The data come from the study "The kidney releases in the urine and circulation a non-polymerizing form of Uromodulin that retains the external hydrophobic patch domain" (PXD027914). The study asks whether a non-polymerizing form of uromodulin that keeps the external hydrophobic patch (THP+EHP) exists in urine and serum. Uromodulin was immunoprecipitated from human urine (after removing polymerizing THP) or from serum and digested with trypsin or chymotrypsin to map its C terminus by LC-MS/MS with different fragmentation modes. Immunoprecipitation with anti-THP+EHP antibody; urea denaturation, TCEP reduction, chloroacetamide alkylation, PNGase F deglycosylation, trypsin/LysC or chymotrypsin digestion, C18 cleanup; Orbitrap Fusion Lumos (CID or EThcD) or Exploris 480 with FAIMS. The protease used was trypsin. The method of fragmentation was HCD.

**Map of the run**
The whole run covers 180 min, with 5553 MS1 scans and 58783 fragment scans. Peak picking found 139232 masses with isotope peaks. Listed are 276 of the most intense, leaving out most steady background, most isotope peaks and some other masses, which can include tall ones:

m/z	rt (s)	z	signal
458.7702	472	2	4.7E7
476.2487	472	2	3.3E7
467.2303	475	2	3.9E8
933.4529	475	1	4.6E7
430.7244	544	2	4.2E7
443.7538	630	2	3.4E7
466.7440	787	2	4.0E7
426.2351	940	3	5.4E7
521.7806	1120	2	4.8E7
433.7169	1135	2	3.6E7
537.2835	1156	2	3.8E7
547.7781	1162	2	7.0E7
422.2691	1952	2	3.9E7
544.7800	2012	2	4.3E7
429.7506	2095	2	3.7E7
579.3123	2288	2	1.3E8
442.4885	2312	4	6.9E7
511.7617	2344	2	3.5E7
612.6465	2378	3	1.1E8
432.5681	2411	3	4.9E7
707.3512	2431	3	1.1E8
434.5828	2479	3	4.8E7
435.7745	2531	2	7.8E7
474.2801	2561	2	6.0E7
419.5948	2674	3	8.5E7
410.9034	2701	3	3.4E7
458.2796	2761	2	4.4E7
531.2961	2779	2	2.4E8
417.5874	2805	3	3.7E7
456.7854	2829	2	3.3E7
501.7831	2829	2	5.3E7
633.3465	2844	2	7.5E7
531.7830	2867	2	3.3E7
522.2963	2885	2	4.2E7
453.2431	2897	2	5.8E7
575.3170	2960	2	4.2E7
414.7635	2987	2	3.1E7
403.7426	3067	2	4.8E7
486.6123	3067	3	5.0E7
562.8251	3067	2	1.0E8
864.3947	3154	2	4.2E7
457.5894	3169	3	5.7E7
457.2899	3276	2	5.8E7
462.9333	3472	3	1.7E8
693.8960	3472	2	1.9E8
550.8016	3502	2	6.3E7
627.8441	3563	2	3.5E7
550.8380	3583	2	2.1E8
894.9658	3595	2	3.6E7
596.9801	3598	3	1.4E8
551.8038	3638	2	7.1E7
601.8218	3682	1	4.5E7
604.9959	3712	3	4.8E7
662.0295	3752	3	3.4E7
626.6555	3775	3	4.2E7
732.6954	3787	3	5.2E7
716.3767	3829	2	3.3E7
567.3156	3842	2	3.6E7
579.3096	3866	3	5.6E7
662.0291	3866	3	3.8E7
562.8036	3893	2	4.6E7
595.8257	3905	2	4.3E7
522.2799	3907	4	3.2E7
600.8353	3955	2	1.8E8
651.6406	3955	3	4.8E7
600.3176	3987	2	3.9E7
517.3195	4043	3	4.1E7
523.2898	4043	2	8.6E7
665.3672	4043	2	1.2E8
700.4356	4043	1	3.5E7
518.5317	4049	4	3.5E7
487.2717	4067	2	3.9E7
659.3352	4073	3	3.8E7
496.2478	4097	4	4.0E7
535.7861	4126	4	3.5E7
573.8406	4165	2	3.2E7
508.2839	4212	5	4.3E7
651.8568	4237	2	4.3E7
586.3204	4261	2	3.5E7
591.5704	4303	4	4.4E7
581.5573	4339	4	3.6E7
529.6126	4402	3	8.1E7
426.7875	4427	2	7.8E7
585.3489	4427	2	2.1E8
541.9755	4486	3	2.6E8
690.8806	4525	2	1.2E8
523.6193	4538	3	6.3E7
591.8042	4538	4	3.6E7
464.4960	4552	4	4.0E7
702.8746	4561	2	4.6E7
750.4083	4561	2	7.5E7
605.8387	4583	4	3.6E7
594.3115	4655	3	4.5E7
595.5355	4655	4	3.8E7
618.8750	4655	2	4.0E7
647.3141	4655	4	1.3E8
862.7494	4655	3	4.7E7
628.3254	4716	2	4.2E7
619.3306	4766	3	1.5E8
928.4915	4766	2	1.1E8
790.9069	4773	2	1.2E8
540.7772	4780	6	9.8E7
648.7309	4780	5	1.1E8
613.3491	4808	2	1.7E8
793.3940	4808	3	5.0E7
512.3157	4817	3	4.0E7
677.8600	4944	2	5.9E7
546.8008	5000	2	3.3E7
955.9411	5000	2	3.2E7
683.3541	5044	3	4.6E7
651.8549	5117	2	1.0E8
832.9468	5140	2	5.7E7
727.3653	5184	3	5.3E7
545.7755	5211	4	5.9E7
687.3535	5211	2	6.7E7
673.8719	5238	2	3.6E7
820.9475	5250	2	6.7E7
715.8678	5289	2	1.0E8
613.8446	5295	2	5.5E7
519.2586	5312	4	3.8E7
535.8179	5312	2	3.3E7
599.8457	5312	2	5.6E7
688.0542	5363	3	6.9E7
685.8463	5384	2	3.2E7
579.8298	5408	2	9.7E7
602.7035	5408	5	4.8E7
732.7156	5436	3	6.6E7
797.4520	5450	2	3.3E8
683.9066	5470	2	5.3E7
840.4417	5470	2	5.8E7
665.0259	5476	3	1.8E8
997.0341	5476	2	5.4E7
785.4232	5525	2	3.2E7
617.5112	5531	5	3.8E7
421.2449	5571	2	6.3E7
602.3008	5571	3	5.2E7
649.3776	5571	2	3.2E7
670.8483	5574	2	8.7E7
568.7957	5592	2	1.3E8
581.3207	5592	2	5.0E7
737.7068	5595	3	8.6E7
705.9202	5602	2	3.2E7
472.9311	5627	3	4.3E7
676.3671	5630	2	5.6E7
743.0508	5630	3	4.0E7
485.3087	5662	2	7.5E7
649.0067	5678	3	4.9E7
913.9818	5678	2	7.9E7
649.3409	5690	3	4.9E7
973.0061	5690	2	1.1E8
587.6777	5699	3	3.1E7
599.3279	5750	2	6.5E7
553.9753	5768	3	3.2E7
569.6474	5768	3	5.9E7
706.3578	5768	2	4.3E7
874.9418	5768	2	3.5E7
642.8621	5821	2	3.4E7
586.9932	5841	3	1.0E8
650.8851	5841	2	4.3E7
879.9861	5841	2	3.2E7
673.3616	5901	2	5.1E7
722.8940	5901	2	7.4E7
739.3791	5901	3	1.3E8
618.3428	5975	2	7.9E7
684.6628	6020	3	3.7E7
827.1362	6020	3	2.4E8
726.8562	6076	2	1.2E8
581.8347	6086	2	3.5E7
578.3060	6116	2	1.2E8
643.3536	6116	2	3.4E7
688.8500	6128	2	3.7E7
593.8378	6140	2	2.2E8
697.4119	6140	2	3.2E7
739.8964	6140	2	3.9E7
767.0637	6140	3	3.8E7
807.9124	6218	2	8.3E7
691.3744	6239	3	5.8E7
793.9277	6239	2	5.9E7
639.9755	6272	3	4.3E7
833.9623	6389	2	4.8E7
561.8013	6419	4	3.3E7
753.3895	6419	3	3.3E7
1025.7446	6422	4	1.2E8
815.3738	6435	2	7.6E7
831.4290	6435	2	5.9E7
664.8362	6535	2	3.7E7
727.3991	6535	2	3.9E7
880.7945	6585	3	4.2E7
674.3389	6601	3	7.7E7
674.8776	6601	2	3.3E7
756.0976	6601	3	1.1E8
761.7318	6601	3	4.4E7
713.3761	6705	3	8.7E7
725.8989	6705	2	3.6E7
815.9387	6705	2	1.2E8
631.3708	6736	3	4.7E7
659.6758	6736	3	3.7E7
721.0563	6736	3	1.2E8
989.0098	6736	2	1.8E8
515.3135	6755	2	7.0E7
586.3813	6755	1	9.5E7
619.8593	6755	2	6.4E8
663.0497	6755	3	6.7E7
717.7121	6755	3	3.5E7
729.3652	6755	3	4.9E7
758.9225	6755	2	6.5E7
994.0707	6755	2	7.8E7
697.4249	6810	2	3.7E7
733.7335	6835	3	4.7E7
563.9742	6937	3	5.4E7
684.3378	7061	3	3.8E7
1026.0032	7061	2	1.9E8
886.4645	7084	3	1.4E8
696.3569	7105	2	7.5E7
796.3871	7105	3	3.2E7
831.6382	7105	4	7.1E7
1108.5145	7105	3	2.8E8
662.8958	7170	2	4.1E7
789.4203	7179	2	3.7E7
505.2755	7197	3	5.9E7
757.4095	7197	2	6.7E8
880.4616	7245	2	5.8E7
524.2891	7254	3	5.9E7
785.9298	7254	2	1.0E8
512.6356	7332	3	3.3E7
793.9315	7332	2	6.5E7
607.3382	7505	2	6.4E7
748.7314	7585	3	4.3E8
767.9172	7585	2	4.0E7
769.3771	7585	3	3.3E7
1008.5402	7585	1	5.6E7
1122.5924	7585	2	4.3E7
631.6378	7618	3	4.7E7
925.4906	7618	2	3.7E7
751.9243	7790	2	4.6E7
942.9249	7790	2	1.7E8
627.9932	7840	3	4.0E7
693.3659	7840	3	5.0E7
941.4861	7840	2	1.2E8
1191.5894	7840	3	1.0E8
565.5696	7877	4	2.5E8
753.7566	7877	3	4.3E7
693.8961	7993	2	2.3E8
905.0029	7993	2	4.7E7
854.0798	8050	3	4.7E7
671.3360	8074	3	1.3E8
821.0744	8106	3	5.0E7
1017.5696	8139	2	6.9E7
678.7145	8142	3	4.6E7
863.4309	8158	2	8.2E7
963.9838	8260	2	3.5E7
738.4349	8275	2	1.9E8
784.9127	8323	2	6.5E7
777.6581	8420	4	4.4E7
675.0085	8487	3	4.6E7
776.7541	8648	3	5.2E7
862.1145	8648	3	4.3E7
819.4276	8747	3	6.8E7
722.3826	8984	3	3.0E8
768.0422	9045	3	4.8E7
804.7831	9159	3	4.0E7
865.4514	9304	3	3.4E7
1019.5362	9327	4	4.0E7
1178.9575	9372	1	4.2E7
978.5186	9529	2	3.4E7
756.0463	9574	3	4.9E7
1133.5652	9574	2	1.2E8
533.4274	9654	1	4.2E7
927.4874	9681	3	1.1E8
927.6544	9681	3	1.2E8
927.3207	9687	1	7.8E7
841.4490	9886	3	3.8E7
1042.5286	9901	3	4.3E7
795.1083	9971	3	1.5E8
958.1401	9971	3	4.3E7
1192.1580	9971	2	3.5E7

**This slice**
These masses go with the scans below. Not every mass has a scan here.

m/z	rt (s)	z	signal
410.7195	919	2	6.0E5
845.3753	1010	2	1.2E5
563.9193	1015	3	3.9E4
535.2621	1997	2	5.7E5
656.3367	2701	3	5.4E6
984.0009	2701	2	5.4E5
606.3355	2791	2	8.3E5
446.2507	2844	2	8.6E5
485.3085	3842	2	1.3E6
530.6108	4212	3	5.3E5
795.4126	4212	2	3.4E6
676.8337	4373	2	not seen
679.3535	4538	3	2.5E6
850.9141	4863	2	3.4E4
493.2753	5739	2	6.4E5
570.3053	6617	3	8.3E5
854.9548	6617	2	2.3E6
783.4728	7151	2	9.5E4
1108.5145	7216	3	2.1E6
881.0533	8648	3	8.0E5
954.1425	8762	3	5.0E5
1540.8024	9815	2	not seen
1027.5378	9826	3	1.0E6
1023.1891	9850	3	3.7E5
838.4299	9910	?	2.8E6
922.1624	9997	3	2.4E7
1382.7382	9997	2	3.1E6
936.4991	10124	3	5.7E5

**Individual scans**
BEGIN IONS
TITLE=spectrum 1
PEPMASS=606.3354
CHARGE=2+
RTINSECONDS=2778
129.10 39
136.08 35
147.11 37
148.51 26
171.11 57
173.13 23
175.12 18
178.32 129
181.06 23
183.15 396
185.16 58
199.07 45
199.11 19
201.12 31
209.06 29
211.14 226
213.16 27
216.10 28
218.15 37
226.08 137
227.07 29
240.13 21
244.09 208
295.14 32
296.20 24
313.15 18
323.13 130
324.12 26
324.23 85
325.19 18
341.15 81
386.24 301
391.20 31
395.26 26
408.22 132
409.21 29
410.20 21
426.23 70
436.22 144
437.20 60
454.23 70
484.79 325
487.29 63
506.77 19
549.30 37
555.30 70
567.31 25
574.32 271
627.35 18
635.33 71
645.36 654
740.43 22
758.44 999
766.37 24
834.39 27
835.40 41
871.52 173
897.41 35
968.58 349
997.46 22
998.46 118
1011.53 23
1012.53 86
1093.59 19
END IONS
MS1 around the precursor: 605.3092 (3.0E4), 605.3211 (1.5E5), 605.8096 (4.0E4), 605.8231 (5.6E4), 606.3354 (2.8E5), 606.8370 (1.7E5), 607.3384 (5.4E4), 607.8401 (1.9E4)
First choice: ENPILASTPAAK (high, 99%)
Explained peaks: 129.10 y1-H2O, 147.11 y1, 171.11 int. TP-CO, 183.15 int. PI-CO, 199.11 int. TP, 201.12 y2-NH3, 211.14 int. PI, 216.10 a2, 218.15 y2, 226.08 b2-H2O, 227.07 b2-NH3, 240.13 int. PAA, 244.09 b2, 313.15 a3, 323.13 b3-H2O, 324.12 b3-NH3, 324.23 int. PIL, 325.19 int. NPI, 341.15 b3, 386.24 y4, 395.26 int. PILA, 426.23 a4, 436.22 b4-H2O, 437.20 b4-NH3, 454.23 b4, 484.79 y10++, 487.29 y5, 549.30 b5-H2O, 567.31 b5, 574.32 y6, 627.35 y7-H2O, 645.36 y7, 740.43 y8-H2O, 758.44 y8, 871.52 y9, 968.58 y10

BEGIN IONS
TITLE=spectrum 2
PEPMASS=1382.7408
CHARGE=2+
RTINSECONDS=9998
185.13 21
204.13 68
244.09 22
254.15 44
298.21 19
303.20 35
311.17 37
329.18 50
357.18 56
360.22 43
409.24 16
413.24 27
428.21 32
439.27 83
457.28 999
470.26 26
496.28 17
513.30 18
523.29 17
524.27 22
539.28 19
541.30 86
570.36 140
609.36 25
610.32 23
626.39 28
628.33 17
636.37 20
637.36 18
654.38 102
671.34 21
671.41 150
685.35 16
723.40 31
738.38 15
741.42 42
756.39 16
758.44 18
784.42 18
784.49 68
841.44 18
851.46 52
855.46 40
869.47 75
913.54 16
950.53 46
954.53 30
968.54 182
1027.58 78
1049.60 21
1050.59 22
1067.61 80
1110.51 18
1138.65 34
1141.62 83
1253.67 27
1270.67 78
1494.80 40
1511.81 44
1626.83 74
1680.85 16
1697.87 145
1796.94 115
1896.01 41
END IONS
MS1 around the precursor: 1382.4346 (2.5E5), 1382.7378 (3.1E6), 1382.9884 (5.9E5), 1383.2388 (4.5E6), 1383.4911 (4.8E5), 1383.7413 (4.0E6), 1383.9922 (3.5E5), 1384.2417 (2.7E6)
First choice: ALLDQLSQVVADQLENGGEITLPGVGK (high, 99%)
Explained peaks: 185.13 b2, 204.13 y2, 244.09 int. DQ, 254.15 int. PGV, 298.21 b3, 303.20 y3, 311.17 int. PGVG, 329.18 int. QLS, 357.18 int. LDQ, 360.22 y4, 413.24 b4, 428.21 int. ADQL, 457.28 y5, 470.26 int. LLDQ, 513.30 a5, 523.29 b5-H2O, 524.27 b5-NH3, 541.30 b5, 570.36 y6, 626.39 a6, 636.37 b6-H2O, 637.36 b6-NH3, 654.38 b6, 671.41 y7, 723.40 b7-H2O, 741.42 b7, 784.49 y8, 851.46 b8-H2O, 869.47 b8, 913.54 y9, 950.53 b9-H2O, 968.54 b9, 1027.58 y11, 1049.60 b10-H2O, 1050.59 b10-NH3, 1067.61 b10, 1138.65 b11, 1141.62 y12, 1253.67 b12, 1270.67 y13, 1511.81 y15, 1626.83 y16, 1680.85 y17-NH3, 1697.87 y17, 1796.94 y18, 1896.01 y19

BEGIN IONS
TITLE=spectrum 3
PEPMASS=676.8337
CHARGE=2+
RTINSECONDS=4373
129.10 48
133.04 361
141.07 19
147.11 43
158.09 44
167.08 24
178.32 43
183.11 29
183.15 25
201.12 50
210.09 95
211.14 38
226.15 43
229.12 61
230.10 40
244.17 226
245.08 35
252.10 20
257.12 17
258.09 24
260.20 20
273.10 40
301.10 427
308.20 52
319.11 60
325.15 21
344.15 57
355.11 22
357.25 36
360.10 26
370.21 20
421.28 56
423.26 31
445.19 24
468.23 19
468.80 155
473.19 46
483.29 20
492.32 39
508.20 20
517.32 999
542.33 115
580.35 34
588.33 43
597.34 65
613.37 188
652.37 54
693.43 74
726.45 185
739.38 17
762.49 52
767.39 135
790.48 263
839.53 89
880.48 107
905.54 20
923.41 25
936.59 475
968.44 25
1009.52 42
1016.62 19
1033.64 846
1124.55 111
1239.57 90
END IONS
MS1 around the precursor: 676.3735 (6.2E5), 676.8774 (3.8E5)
First choice: LDDEIDTQYLK (fairly high, 90%)
Explained peaks: 129.10 y1-H2O, 147.11 y1, 201.12 a2, 229.12 b2, 260.20 y2, 344.15 b3, 423.26 y3, 445.19 a4, 473.19 b4, 652.37 y5, 767.39 y6, 880.48 y7, 1009.52 y8, 1124.55 y9, 1239.57 y10

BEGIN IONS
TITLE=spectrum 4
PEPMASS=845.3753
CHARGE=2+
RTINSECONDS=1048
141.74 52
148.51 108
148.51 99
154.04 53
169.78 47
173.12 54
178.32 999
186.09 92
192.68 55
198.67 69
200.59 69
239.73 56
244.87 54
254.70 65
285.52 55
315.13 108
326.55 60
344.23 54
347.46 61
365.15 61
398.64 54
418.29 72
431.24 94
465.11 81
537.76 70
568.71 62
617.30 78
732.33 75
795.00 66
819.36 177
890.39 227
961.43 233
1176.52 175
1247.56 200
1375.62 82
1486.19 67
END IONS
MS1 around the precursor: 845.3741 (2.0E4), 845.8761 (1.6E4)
First choice: NAEQASQAASDADGQAR (high, 99%)
Explained peaks: 186.09 b2, 315.13 b3, 431.24 y4, 617.30 y6, 732.33 y7, 819.36 y8, 890.39 y9, 961.43 y10, 1176.52 y12, 1247.56 y13, 1375.62 y14

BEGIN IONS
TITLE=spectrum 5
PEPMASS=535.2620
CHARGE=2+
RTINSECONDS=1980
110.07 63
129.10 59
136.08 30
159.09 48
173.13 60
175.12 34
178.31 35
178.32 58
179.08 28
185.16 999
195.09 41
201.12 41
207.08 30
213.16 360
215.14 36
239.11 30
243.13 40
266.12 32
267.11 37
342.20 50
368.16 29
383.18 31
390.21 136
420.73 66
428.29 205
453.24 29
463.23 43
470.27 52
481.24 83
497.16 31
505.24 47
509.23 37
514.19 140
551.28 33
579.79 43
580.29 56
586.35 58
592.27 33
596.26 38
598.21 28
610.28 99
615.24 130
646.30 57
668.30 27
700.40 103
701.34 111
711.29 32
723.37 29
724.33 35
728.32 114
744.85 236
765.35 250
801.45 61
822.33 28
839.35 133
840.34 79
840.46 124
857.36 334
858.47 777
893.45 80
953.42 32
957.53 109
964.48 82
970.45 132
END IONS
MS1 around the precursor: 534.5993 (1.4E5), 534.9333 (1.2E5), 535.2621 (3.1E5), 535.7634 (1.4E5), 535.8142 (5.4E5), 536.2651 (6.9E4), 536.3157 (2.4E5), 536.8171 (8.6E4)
First choice: VLELTHEND (high, 99%)
Explained peaks: 110.07 imm H, 185.16 a2, 213.16 b2, 215.14 int. LT, 239.11 int. TH, 243.13 int. LE, 267.11 int. HE, 342.20 b3, 368.16 int. THE, 481.24 int. ELTH, 497.16 y4-NH3, 514.19 y4, 598.21 y5-NH3, 615.24 y5, 711.29 y6-NH3, 728.32 y6, 839.35 y7-H2O, 840.34 y7-NH3, 857.36 y7, 953.42 y8-NH3, 970.45 y8
Apparently also in the isolation window: IVGTNGTPALK, 2+, precursor 535.81. Ions: 428.29 y4, 586.35 y6, 700.40 y7, 801.45 y8, 858.47 y9, 957.53 y10

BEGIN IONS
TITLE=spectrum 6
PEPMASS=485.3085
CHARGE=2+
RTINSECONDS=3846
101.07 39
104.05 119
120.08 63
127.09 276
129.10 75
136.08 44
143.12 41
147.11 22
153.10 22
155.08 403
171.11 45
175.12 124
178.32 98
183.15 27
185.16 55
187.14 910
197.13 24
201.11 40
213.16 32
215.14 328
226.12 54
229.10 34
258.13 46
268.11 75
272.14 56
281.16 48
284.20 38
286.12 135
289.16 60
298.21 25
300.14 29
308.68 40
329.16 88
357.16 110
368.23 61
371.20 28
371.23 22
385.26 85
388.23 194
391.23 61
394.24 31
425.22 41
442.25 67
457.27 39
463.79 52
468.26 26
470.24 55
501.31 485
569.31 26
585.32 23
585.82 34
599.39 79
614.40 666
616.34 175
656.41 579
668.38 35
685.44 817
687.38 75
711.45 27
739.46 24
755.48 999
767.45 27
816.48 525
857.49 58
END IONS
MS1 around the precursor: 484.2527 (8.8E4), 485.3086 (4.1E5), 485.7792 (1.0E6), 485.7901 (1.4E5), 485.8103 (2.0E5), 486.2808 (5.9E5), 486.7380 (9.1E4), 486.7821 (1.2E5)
First choice: TIVGLTPIR (high, 99%)
Explained peaks: 175.12 y1, 187.14 a2, 197.13 b2-H2O, 215.14 b2, 368.23 y3-NH3, 371.23 b4, 385.26 y3, 599.39 y5, 656.41 y6, 755.48 y7
Apparently also in the isolation window: GPMALLVNR, 2+, precursor 485.78. Ions: 155.08 b2, 286.12 b3, 289.16 y2, 357.16 b4, 388.23 y3, 470.24 b5, 501.31 y4, 614.40 y5, 685.44 y6, 816.48 y7

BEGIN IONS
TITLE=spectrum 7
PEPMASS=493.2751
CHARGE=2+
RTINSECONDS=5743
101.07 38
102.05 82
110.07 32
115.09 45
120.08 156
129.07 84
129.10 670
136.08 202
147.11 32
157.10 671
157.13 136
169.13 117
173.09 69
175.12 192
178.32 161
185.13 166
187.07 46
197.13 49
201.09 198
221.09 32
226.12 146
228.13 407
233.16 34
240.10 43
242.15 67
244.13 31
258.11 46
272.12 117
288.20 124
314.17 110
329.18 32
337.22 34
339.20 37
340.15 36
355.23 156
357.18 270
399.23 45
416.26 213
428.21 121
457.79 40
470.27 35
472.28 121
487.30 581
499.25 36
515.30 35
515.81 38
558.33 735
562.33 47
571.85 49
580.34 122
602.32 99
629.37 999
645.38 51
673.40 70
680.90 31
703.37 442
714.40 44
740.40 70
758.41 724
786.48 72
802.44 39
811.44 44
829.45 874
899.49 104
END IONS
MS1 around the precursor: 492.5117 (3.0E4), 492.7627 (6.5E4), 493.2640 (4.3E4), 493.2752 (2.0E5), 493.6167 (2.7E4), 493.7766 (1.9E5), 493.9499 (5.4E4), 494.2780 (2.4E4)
First choice: [Carbamyl]-LAEAAAQLR (fairly high, 90%)
Explained peaks: 101.07 imm Q, 102.05 imm E, 129.10 a1, 157.10 b1, 173.09 int. AE-CO, 175.12 y1, 201.09 int. AE, 228.13 b2, 242.15 int. QL, 272.12 int. AEA, 288.20 y2, 329.18 a3, 357.18 b3, 399.23 y3-NH3, 416.26 y3, 428.21 b4, 470.27 y4-NH3, 487.30 y4, 499.25 b5, 558.33 y5, 629.37 y6, 740.40 y7-H2O, 758.41 y7, 829.45 y8

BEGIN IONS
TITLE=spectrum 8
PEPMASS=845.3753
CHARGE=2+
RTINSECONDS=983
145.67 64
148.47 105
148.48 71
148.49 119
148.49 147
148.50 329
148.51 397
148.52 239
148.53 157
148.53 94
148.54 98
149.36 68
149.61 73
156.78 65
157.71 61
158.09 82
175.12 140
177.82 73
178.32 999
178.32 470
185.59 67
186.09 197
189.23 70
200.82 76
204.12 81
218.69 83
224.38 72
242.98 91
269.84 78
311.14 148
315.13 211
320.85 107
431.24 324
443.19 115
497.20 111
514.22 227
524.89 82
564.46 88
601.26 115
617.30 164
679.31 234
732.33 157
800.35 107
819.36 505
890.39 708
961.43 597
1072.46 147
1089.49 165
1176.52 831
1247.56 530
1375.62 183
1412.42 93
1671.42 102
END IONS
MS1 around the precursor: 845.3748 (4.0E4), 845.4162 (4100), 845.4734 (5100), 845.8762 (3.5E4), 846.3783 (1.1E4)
The same precursor as scan 4. Shared peaks include that scan's y6, y7, y8, y9, y10, y12, y13 and y14.
First choice: NAEQASQAASDADGQAR (high, 99%)
Explained peaks: 158.09 a2, 175.12 y1, 186.09 b2, 315.13 b3, 431.24 y4, 443.19 b4, 497.20 b5-NH3, 514.22 b5, 601.26 b6, 617.30 y6, 679.31 y14-H2O++, 732.33 y7, 800.35 b8, 819.36 y8, 890.39 y9, 961.43 y10, 1072.46 y11-NH3, 1089.49 y11, 1176.52 y12, 1247.56 y13, 1375.62 y14

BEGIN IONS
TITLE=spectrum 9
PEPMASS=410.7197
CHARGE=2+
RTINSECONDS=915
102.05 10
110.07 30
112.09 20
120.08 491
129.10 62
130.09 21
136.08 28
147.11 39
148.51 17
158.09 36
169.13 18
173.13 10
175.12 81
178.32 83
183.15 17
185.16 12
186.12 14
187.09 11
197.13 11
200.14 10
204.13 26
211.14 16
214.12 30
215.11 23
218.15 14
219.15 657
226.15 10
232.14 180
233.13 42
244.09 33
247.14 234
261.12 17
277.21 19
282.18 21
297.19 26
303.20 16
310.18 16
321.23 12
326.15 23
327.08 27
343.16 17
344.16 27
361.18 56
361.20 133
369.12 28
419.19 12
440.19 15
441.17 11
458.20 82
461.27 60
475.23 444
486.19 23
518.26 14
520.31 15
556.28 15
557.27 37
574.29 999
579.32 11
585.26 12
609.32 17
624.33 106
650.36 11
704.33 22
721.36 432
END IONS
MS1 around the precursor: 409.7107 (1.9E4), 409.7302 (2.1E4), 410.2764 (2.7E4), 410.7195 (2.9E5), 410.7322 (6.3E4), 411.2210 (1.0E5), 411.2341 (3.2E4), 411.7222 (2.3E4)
First choice: VFEVNGR (very low, 20%) or VFVENGR (very low, 5%)
The order of two neighbouring residues is in doubt.
Explained peaks for the leading candidate: 102.05 imm E, 112.09 imm R-NH3, 120.08 imm F, 158.09 y1-NH3, 175.12 y1, 186.12 int. VN-CO, 214.12 int. VN, 215.11 y2-NH3, 219.15 a2, 232.14 y2, 247.14 b2, 343.16 int. EVN, 361.18 y6++, 556.28 y5-H2O, 557.27 y5-NH3, 574.29 y5, 704.33 y6-NH3, 721.36 y6

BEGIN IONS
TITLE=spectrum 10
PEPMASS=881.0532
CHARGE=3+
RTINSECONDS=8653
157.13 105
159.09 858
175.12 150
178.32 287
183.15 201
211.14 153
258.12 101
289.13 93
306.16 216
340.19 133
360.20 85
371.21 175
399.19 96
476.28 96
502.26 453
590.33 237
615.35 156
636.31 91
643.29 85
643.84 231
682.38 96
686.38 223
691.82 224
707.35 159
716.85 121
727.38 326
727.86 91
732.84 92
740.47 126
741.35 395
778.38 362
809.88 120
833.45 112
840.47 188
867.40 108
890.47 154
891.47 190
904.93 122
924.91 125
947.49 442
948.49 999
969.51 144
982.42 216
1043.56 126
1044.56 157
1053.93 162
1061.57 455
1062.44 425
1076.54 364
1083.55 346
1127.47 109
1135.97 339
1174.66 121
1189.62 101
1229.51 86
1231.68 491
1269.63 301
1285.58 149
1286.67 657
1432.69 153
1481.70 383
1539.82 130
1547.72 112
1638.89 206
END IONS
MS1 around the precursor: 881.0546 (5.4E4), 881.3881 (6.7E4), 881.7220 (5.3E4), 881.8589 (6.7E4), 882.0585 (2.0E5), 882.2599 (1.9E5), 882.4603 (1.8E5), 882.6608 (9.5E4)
First choice: LAWFC[Carbamidomethyl]DDDADYWNELHNSLTR (high, 99%)
Explained peaks: 157.13 a2, 159.09 imm W, 175.12 y1, 371.21 b3, 476.28 y4, 590.33 y5, 716.85 y11++, 727.38 y6, 809.88 y13++, 840.47 y7, 867.40 y14++, 924.91 y15++, 969.51 y8, 982.42 y16++, 1053.93 y17-NH3++, 1062.44 y17++, 1083.55 y9, 1127.47 y18-NH3++, 1135.97 y18++, 1269.63 y10, 1432.69 y11, 1547.72 y12
Apparently also in the isolation window: NYAEHAKELDNPVPTEPLLFIKPGSC[Carbamidomethyl]VVPLEGGFAIPTER, 5+, precursor 881.86. Ions: 502.26 y4, 615.35 y5, 686.38 y6, 833.45 y7, 890.47 y8, 947.49 y9, 1076.54 y10, 1189.62 y11, 1285.58 b11, 1286.67 y12, 1481.70 b13

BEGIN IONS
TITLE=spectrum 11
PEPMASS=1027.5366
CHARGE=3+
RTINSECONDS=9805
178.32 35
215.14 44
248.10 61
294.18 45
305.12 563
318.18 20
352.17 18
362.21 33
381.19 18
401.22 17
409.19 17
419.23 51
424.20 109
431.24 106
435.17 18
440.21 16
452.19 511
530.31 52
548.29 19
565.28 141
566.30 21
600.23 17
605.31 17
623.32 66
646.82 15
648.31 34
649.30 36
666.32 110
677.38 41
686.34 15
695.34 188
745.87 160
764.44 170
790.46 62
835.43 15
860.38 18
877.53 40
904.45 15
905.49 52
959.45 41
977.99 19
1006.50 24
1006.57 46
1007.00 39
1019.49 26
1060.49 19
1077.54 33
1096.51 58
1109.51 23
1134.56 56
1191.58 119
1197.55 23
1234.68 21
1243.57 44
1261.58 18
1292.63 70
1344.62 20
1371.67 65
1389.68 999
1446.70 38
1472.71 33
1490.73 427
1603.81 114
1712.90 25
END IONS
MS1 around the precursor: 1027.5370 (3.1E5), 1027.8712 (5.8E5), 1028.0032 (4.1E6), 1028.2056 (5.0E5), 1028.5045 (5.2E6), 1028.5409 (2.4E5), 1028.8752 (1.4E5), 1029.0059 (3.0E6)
First choice: AIAYYASLPINDPESLQDIELPAPVAGPR (fairly high, 90%)
Explained peaks: 401.22 b4-H2O, 419.23 b4, 440.21 int. PIND, 764.44 y8, 835.43 b8-H2O, 877.53 y9, 1006.57 y10, 1234.68 y12

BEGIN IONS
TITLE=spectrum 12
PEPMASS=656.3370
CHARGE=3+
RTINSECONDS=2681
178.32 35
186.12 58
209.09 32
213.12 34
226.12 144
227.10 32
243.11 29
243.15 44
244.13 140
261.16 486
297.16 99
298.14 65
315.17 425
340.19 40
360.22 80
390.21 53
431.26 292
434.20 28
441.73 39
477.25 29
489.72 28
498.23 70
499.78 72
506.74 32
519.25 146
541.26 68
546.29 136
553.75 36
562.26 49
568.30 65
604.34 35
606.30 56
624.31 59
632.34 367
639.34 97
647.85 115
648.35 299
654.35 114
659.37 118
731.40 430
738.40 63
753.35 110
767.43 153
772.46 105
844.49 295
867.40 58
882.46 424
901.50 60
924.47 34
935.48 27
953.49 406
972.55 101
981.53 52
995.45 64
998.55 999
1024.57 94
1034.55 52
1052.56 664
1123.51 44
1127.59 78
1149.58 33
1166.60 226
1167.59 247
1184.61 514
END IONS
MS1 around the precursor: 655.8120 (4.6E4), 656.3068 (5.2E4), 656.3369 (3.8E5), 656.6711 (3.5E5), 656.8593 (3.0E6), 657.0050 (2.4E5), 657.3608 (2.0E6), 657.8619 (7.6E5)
First choice: AQHSSIENQQLVLENTR (high, 99%)
Explained peaks: 390.21 y3, 434.20 b8++, 489.72 b9-NH3++, 498.23 b9++, 519.25 y4, 553.75 b10-NH3++, 562.26 b10++, 606.30 b6-H2O, 624.31 b6, 632.34 y5, 731.40 y6, 753.35 b7, 844.49 y7, 867.40 b8, 972.55 y8, 995.45 b9, 1123.51 b10
Apparently also in the isolation window: KGEPELLDAVNK, 2+, precursor 656.86. Ions: 186.12 b2, 261.16 y2, 315.17 b3, 360.22 y3, 431.26 y4, 541.26 b5, 546.29 y5, 654.35 b6, 659.37 y6, 767.43 b7, 772.46 y7, 882.46 b8, 901.50 y8, 953.49 b9, 998.55 y9, 1052.56 b10, 1127.59 y10, 1166.60 b11, 1184.61 y11

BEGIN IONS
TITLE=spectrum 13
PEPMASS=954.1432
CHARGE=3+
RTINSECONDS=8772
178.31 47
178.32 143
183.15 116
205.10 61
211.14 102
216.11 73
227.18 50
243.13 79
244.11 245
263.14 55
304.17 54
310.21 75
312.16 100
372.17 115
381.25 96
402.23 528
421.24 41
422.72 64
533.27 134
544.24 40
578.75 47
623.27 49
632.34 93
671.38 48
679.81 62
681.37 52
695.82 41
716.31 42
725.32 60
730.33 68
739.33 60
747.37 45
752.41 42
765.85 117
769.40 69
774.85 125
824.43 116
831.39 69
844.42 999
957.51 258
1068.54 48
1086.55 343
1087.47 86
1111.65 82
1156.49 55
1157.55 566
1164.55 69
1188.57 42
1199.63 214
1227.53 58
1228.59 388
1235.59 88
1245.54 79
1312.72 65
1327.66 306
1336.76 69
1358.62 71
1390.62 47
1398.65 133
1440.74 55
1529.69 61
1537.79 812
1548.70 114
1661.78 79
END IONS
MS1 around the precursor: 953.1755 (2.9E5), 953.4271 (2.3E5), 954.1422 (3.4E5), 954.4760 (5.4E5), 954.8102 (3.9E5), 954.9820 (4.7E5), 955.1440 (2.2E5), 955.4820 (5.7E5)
First choice: no confident match
A peptide near this m/z would explain some peaks: GWQPIVAPEMEFYLTK, 2+, precursor 954.98. Ions: 244.11 b2, 372.17 b3, 671.38 y5, 681.37 b6, 752.41 b7, 1157.55 y9, 1228.59 y10, 1327.66 y11, 1440.74 y12, 1537.79 y13

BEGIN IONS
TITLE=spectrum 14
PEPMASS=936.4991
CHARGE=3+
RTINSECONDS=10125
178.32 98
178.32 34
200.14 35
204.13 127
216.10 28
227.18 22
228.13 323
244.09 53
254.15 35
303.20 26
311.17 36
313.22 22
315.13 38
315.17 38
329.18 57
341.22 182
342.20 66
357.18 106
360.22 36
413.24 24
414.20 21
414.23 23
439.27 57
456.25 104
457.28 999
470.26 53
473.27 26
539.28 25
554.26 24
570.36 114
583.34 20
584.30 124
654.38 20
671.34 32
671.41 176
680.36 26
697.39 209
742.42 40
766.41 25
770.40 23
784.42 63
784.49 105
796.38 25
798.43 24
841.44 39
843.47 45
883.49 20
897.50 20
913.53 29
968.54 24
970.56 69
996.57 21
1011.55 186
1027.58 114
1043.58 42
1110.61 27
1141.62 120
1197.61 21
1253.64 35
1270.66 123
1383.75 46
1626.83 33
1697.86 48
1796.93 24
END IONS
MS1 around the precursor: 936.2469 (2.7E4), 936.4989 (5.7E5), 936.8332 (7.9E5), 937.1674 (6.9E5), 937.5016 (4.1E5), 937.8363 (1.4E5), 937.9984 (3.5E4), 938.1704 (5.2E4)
Compared with scan 2, this peptide measures about 43.01 Da heavier. Recurring here: scan 2's y8, y9, y11, y12, y13, y16, y17 and y18. Moved by the same mass: scan 2's b2 to 228.13, b3 to 341.22, b4 to 456.25, b5 to 584.30, b6 to 697.39.
First choice: [Carbamyl]-ALLDQLSQVVADQLENGGEITLPGVGK (fairly high, 90%)
Explained peaks: 200.14 a2, 204.13 y2, 216.10 int. SQ, 227.18 int. LL, 228.13 b2, 244.09 int. DQ, 254.15 int. PGV, 303.20 y3, 311.17 int. PGVG, 313.22 a3, 315.13 int. ADQ, 315.17 int. SQV, 329.18 int. QLS, 341.22 b3, 342.20 int. LLD, 357.18 int. LDQ, 360.22 y4, 414.20 int. VADQ, 414.23 int. SQVV, 456.25 b4, 457.28 y5, 470.26 int. LLDQ, 570.36 y6, 584.30 b5, 654.38 y7-NH3, 671.41 y7, 680.36 b6-NH3, 697.39 b6, 766.41 b7-H2O, 784.42 b7, 784.49 y8, 913.53 y9, 970.56 y10, 1011.55 b9, 1027.58 y11, 1110.61 b10, 1141.62 y12, 1253.64 y13-NH3, 1270.66 y13, 1383.75 y14, 1626.83 y16, 1697.86 y17, 1796.93 y18

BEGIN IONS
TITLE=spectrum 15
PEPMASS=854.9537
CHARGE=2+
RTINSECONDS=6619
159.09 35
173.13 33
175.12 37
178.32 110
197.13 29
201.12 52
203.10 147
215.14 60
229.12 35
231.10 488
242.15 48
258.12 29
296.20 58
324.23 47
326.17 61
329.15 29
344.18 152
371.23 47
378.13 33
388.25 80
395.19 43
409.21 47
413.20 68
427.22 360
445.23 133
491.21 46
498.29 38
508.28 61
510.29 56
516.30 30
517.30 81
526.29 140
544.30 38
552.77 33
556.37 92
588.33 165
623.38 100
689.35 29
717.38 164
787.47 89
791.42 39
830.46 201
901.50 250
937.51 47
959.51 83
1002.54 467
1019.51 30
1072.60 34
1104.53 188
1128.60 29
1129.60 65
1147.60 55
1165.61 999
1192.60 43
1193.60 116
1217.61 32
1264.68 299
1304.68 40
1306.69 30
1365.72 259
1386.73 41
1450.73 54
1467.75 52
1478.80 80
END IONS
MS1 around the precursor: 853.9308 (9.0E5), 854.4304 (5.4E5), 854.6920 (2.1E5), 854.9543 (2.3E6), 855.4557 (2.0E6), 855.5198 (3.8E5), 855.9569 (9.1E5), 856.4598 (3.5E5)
First choice: TELTVYTALEAEQLK (high, 99%)
Explained peaks: 173.13 int. TV-CO, 197.13 int. LT-H2O, 201.12 int. TV, 203.10 a2, 215.14 int. LT, 231.10 b2, 242.15 int. QL, 326.17 b3-H2O, 329.15 int. AEQ, 344.18 b3, 371.23 y3-NH3, 388.25 y3, 427.22 b4-H2O, 445.23 b4, 516.30 a5, 517.30 y4, 526.29 b5-H2O, 544.30 b5, 588.33 y5, 689.35 b6-H2O, 717.38 y6, 830.46 y7, 901.50 y8, 1002.54 y9, 1147.60 y10-H2O, 1165.61 y10, 1192.60 b11, 1264.68 y11, 1365.72 y12, 1478.80 y13

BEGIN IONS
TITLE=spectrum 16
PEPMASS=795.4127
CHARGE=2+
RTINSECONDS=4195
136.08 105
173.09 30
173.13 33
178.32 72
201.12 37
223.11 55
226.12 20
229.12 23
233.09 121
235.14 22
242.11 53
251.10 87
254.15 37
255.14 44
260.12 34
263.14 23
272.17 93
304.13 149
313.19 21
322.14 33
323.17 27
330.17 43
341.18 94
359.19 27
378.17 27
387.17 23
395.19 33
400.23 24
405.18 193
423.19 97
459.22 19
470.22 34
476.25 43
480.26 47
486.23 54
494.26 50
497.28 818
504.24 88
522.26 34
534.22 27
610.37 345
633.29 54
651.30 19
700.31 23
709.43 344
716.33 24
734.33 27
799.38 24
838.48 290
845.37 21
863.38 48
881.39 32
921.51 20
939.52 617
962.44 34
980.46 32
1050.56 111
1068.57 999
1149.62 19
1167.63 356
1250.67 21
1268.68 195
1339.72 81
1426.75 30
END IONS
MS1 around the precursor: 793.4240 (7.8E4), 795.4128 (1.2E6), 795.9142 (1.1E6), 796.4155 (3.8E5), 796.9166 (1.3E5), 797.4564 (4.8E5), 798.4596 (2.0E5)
First choice: YSATVETEVIPQPR (high, 99%)
Explained peaks: 136.08 imm Y, 173.09 int. AT, 173.13 int. TV-CO, 201.12 int. TV, 223.11 a2, 226.12 int. PQ, 229.12 int. VE, 233.09 b2-H2O, 242.11 int. SAT-H2O, 251.10 b2, 255.14 y2-NH3, 260.12 int. SAT, 272.17 y2, 304.13 b3-H2O, 322.14 b3, 323.17 int. PQP, 330.17 int. TVE, 359.19 int. SATV, 395.19 a4, 400.23 y3, 405.18 b4-H2O, 423.19 b4, 480.26 y4-NH3, 494.26 a5, 497.28 y4, 504.24 b5-H2O, 522.26 b5, 610.37 y5, 633.29 b6-H2O, 651.30 b6, 709.43 y6, 734.33 b7-H2O, 838.48 y7, 863.38 b8-H2O, 881.39 b8, 921.51 y8-H2O, 939.52 y8, 962.44 b9-H2O, 980.46 b9, 1050.56 y9-H2O, 1068.57 y9, 1149.62 y10-H2O, 1167.63 y10, 1250.67 y11-H2O, 1268.68 y11, 1339.72 y12, 1426.75 y13

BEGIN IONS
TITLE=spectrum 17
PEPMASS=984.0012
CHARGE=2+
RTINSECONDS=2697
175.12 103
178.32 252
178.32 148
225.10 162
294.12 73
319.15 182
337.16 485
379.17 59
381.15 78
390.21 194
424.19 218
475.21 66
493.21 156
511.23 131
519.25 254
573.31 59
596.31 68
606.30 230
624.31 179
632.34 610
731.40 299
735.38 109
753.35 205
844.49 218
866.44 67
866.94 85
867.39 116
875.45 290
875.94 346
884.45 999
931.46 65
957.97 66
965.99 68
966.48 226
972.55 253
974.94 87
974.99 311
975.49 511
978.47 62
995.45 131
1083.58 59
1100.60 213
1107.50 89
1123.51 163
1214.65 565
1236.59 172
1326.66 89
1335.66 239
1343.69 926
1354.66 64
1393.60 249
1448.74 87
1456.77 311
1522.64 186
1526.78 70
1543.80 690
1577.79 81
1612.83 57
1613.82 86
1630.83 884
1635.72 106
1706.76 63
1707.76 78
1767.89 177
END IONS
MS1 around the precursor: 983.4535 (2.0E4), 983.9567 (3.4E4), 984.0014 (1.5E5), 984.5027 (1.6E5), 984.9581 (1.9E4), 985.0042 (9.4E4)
The same neutral mass as scan 12, in a different charge state and at about the same time. The peaks in common include scan 12's b9, b10, y3, y4, y5, y6, y7 and y8.
First choice: AQHSSIENQQLVLENTR (high, 99%)
Explained peaks: 175.12 y1, 225.10 int. HS, 319.15 b3-H2O, 337.16 b3, 390.21 y3, 424.19 b4, 493.21 b5-H2O, 511.23 b5, 519.25 y4, 596.31 a6, 606.30 b6-H2O, 624.31 b6, 632.34 y5, 731.40 y6, 753.35 b7, 844.49 y7, 867.39 b8, 875.45 y15-H2O++, 875.94 y15-NH3++, 884.45 y15++, 972.55 y8, 974.99 precursor-H2O++, 975.49 precursor-NH3++, 995.45 b9, 1083.58 y9-NH3, 1100.60 y9, 1123.51 b10, 1214.65 y10, 1236.59 b11, 1326.66 y11-NH3, 1335.66 b12, 1343.69 y11, 1448.74 b13, 1456.77 y12, 1526.78 y13-NH3, 1543.80 y13, 1577.79 b14, 1612.83 y14-H2O, 1613.82 y14-NH3, 1630.83 y14, 1767.89 y15

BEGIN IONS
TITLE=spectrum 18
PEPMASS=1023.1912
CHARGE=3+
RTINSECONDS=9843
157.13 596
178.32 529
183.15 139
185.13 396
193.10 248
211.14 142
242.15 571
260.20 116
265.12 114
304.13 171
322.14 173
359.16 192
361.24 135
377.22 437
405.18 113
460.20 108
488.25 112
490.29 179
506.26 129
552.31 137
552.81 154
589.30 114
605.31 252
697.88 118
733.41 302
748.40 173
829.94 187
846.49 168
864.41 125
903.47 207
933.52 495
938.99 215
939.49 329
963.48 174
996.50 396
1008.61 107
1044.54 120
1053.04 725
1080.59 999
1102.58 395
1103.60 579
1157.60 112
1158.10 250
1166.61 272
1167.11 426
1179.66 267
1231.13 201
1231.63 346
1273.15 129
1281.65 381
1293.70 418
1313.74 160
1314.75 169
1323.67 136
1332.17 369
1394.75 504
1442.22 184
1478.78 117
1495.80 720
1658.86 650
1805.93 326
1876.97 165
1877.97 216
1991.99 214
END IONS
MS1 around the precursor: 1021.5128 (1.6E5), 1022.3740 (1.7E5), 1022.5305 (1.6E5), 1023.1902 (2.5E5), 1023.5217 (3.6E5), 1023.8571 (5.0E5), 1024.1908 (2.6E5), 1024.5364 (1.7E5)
First choice: ALGYTTEQVLDAFYTTNVFSLKDETLK (high, 99%)
Explained peaks: 157.13 a2, 185.13 b2, 242.15 b3, 260.20 y2, 265.12 int. YT, 304.13 int. GYT-H2O, 322.14 int. GYT, 359.16 int. TEQ, 361.24 y3, 460.20 int. TTEQ, 488.25 b5-H2O, 490.29 y4, 506.26 b5, 589.30 b6-H2O, 605.31 y5, 697.88 y12++, 733.41 y6, 748.40 y13++, 829.94 y14++, 846.49 y7, 864.41 b8, 903.47 y15++, 933.52 y8, 938.99 y16++, 939.49 y16++ iso1, 963.48 b9, 996.50 y17++, 1044.54 y18-NH3++, 1053.04 y18++, 1080.59 y9, 1102.58 y19++, 1157.60 y20-H2O++, 1158.10 y20-NH3++, 1166.61 y20++, 1167.11 y20++ iso1, 1179.66 y10, 1231.13 y21++, 1231.63 y21++ iso1, 1273.15 y22-NH3++, 1281.65 y22++, 1293.70 y11, 1323.67 y23-NH3++, 1332.17 y23++, 1394.75 y12, 1442.22 y25++, 1478.78 y13-NH3, 1495.80 y13, 1658.86 y14, 1805.93 y15, 1876.97 y16, 1877.97 y16 iso1, 1991.99 y17

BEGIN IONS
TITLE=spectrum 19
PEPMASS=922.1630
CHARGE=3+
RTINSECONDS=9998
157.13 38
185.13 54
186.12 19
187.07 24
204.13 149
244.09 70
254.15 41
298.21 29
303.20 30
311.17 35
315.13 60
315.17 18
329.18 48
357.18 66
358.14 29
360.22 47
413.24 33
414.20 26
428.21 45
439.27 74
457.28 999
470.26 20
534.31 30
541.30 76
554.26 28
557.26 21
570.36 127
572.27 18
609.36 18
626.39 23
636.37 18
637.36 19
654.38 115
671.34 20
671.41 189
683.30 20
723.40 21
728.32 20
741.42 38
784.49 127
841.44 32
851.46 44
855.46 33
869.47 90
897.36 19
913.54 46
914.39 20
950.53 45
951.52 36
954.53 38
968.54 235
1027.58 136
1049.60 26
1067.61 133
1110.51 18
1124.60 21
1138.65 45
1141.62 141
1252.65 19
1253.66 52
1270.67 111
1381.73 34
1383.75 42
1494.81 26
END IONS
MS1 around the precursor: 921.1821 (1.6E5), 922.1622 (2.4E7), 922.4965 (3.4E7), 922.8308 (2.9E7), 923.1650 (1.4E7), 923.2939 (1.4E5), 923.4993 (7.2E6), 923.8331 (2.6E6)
The same neutral mass as scan 2, in a different charge state and at about the same time. The peaks in common include scan 2's y5, y6, y7, y8, y9, y11, y12 and y13.
First choice: ALLDQLSQVVADQLENGGEITLPGVGK (high, 99%)
Explained peaks: 157.13 a2, 185.13 b2, 186.12 y2-H2O, 187.07 int. AD, 204.13 y2, 244.09 int. DQ, 254.15 int. PGV, 298.21 b3, 303.20 y3, 311.17 int. PGVG, 315.13 int. ADQ, 315.17 int. SQV, 329.18 int. QLS, 357.18 int. LDQ, 358.14 int. ENGG, 360.22 y4, 413.24 b4, 414.20 int. VADQ, 428.21 int. ADQL, 457.28 y5, 470.26 int. LLDQ, 541.30 b5, 570.36 y6, 626.39 a6, 636.37 b6-H2O, 637.36 b6-NH3, 654.38 b6, 671.41 y7, 723.40 b7-H2O, 741.42 b7, 784.49 y8, 851.46 b8-H2O, 869.47 b8, 913.54 y9, 950.53 b9-H2O, 951.52 b9-NH3, 968.54 b9, 1027.58 y11, 1049.60 b10-H2O, 1067.61 b10, 1124.60 y12-NH3, 1138.65 b11, 1141.62 y12, 1252.65 y13-H2O, 1270.67 y13, 1381.73 b13, 1383.75 y14, 1494.81 b14

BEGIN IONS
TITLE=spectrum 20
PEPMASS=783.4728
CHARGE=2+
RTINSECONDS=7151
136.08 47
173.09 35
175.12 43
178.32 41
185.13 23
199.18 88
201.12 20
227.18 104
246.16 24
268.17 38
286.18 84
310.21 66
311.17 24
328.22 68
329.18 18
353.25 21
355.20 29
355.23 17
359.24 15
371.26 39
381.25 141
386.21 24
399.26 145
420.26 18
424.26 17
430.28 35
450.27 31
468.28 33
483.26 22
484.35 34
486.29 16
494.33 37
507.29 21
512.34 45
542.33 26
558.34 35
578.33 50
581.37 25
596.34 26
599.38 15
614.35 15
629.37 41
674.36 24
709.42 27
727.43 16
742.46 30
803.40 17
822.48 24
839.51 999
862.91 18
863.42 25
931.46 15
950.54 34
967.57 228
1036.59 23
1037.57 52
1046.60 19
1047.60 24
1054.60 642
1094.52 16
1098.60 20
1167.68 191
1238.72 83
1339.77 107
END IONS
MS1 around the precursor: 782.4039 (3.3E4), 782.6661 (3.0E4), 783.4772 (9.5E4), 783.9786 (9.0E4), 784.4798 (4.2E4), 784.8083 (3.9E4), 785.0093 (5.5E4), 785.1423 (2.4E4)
First choice: LLTALSQPLAQALAR (high, 99%)
Explained peaks: 173.09 int. TA, 175.12 y1, 185.13 int. AL, 199.18 a2, 201.12 int. LS, 227.18 b2, 246.16 y2, 268.17 int. LTA-H2O, 286.18 int. LTA, 310.21 b3-H2O, 311.17 int. LSQ-H2O, 328.22 b3, 329.18 int. LSQ, 359.24 y3, 371.26 a4, 381.25 b4-H2O, 399.26 b4, 420.26 y8++, 430.28 y4, 484.35 a5, 494.33 b5-H2O, 512.34 b5, 558.34 y5, 581.37 b6-H2O, 599.38 b6, 629.37 y6, 709.42 b7-H2O, 727.43 b7, 742.46 y7, 822.48 y8-NH3, 839.51 y8, 950.54 y9-NH3, 967.57 y9, 1036.59 y10-H2O, 1037.57 y10-NH3, 1054.60 y10, 1167.68 y11, 1238.72 y12, 1339.77 y13

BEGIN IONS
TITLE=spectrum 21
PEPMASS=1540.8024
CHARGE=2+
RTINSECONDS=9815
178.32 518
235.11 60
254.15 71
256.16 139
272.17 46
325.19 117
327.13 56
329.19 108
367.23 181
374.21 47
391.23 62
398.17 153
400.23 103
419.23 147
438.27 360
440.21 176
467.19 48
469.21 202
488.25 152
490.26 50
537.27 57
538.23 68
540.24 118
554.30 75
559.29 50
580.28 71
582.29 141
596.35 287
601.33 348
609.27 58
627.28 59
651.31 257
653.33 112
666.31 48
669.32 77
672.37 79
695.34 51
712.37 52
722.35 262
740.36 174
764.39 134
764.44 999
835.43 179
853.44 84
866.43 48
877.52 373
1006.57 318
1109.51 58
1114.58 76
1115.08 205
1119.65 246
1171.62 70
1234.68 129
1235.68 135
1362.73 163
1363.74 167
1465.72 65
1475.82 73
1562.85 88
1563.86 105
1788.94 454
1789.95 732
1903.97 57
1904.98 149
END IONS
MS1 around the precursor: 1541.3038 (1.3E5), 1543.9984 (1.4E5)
The same neutral mass as scan 11, at another charge and at about the same time. The peaks in common include that scan's b4, y8, y9, y10 and y12.
First choice: AIAYYASLPINDPESLQDIELPAPVAGPR (high, 99%)
Explained peaks: 235.11 int. AY, 256.16 b3, 272.17 y2, 325.19 int. PIN, 327.13 int. YY, 329.19 y3, 391.23 a4, 398.17 int. AYY, 400.23 y4, 419.23 b4, 438.27 int. LPIN, 440.21 int. PIND, 469.21 int. AYYA, 537.27 int. PINDP, 554.30 a5, 582.29 b5, 596.35 y6, 653.33 b6, 666.31 int. PINDPE, 712.37 a7, 722.35 b7-H2O, 740.36 b7, 764.44 y8, 835.43 b8-H2O, 853.44 b8, 877.52 y9, 1006.57 y10, 1114.58 y21++, 1119.65 y11, 1234.68 y12, 1235.68 y12 iso1, 1362.73 y13, 1363.74 y13 iso1, 1475.82 y14, 1562.85 y15, 1563.86 y15 iso1, 1788.94 y17, 1789.95 y17 iso1, 1903.97 y18

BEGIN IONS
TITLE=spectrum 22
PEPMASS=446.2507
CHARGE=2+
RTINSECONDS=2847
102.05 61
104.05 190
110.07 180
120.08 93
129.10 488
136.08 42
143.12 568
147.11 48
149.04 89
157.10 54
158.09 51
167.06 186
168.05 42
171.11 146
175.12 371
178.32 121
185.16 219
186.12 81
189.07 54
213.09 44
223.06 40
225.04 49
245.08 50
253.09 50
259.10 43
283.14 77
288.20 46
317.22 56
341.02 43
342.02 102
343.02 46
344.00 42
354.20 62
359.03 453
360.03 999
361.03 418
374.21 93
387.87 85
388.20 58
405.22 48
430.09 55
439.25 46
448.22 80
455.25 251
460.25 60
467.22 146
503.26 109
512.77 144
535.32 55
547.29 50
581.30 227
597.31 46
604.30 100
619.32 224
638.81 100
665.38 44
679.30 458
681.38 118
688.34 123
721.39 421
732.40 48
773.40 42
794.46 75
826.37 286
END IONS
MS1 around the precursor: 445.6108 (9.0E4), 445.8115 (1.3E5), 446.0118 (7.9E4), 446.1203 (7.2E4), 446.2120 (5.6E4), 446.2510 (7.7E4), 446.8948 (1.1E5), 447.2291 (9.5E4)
First choice: AVGEAFGLK (fairly high, 90%)
Explained peaks: 102.05 imm E, 120.08 imm F, 129.10 y1-H2O, 143.12 a2, 147.11 y1, 171.11 b2, 317.22 y3, 535.32 y5, 721.39 y7

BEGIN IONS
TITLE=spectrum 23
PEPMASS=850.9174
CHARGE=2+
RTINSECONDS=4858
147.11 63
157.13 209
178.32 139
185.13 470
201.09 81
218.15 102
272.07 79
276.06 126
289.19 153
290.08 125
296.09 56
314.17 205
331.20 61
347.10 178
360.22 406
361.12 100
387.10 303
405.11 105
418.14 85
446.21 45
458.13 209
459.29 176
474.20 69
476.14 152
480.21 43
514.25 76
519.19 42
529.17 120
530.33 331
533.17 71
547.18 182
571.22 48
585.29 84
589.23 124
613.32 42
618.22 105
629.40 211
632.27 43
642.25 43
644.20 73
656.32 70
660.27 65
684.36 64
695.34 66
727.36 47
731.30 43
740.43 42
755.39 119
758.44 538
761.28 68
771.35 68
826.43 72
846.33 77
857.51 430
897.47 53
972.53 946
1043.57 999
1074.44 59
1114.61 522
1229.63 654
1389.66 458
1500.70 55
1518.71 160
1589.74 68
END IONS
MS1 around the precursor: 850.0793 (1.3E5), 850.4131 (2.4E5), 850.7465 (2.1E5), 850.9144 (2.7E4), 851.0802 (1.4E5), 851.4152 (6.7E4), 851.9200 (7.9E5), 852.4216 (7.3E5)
First choice: unknown

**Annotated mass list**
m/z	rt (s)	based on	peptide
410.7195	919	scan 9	VFEVNGR (only a guess)
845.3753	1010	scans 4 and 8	NAEQASQAASDADGQAR
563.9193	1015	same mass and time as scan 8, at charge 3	NAEQASQAASDADGQAR
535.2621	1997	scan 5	VLELTHEND
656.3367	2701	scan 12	AQHSSIENQQLVLENTR
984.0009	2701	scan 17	AQHSSIENQQLVLENTR
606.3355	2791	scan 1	ENPILASTPAAK
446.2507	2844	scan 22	AVGEAFGLK
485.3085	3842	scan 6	TIVGLTPIR
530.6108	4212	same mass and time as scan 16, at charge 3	YSATVETEVIPQPR
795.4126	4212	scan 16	YSATVETEVIPQPR
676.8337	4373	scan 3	LDDEIDTQYLK
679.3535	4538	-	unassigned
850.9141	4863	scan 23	unassigned
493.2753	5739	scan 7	[Carbamyl]-LAEAAAQLR
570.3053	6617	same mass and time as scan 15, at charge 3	TELTVYTALEAEQLK
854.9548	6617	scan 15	TELTVYTALEAEQLK
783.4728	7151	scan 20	LLTALSQPLAQALAR
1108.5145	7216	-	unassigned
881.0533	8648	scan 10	LAWFC[Carbamidomethyl]DDDADYWNELHNSLTR
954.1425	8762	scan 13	unassigned
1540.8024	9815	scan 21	AIAYYASLPINDPESLQDIELPAPVAGPR
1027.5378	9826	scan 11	AIAYYASLPINDPESLQDIELPAPVAGPR
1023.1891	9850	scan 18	ALGYTTEQVLDAFYTTNVFSLKDETLK
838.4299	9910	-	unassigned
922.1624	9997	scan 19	ALLDQLSQVVADQLENGGEITLPGVGK
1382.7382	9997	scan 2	ALLDQLSQVVADQLENGGEITLPGVGK
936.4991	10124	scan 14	[Carbamyl]-ALLDQLSQVVADQLENGGEITLPGVGK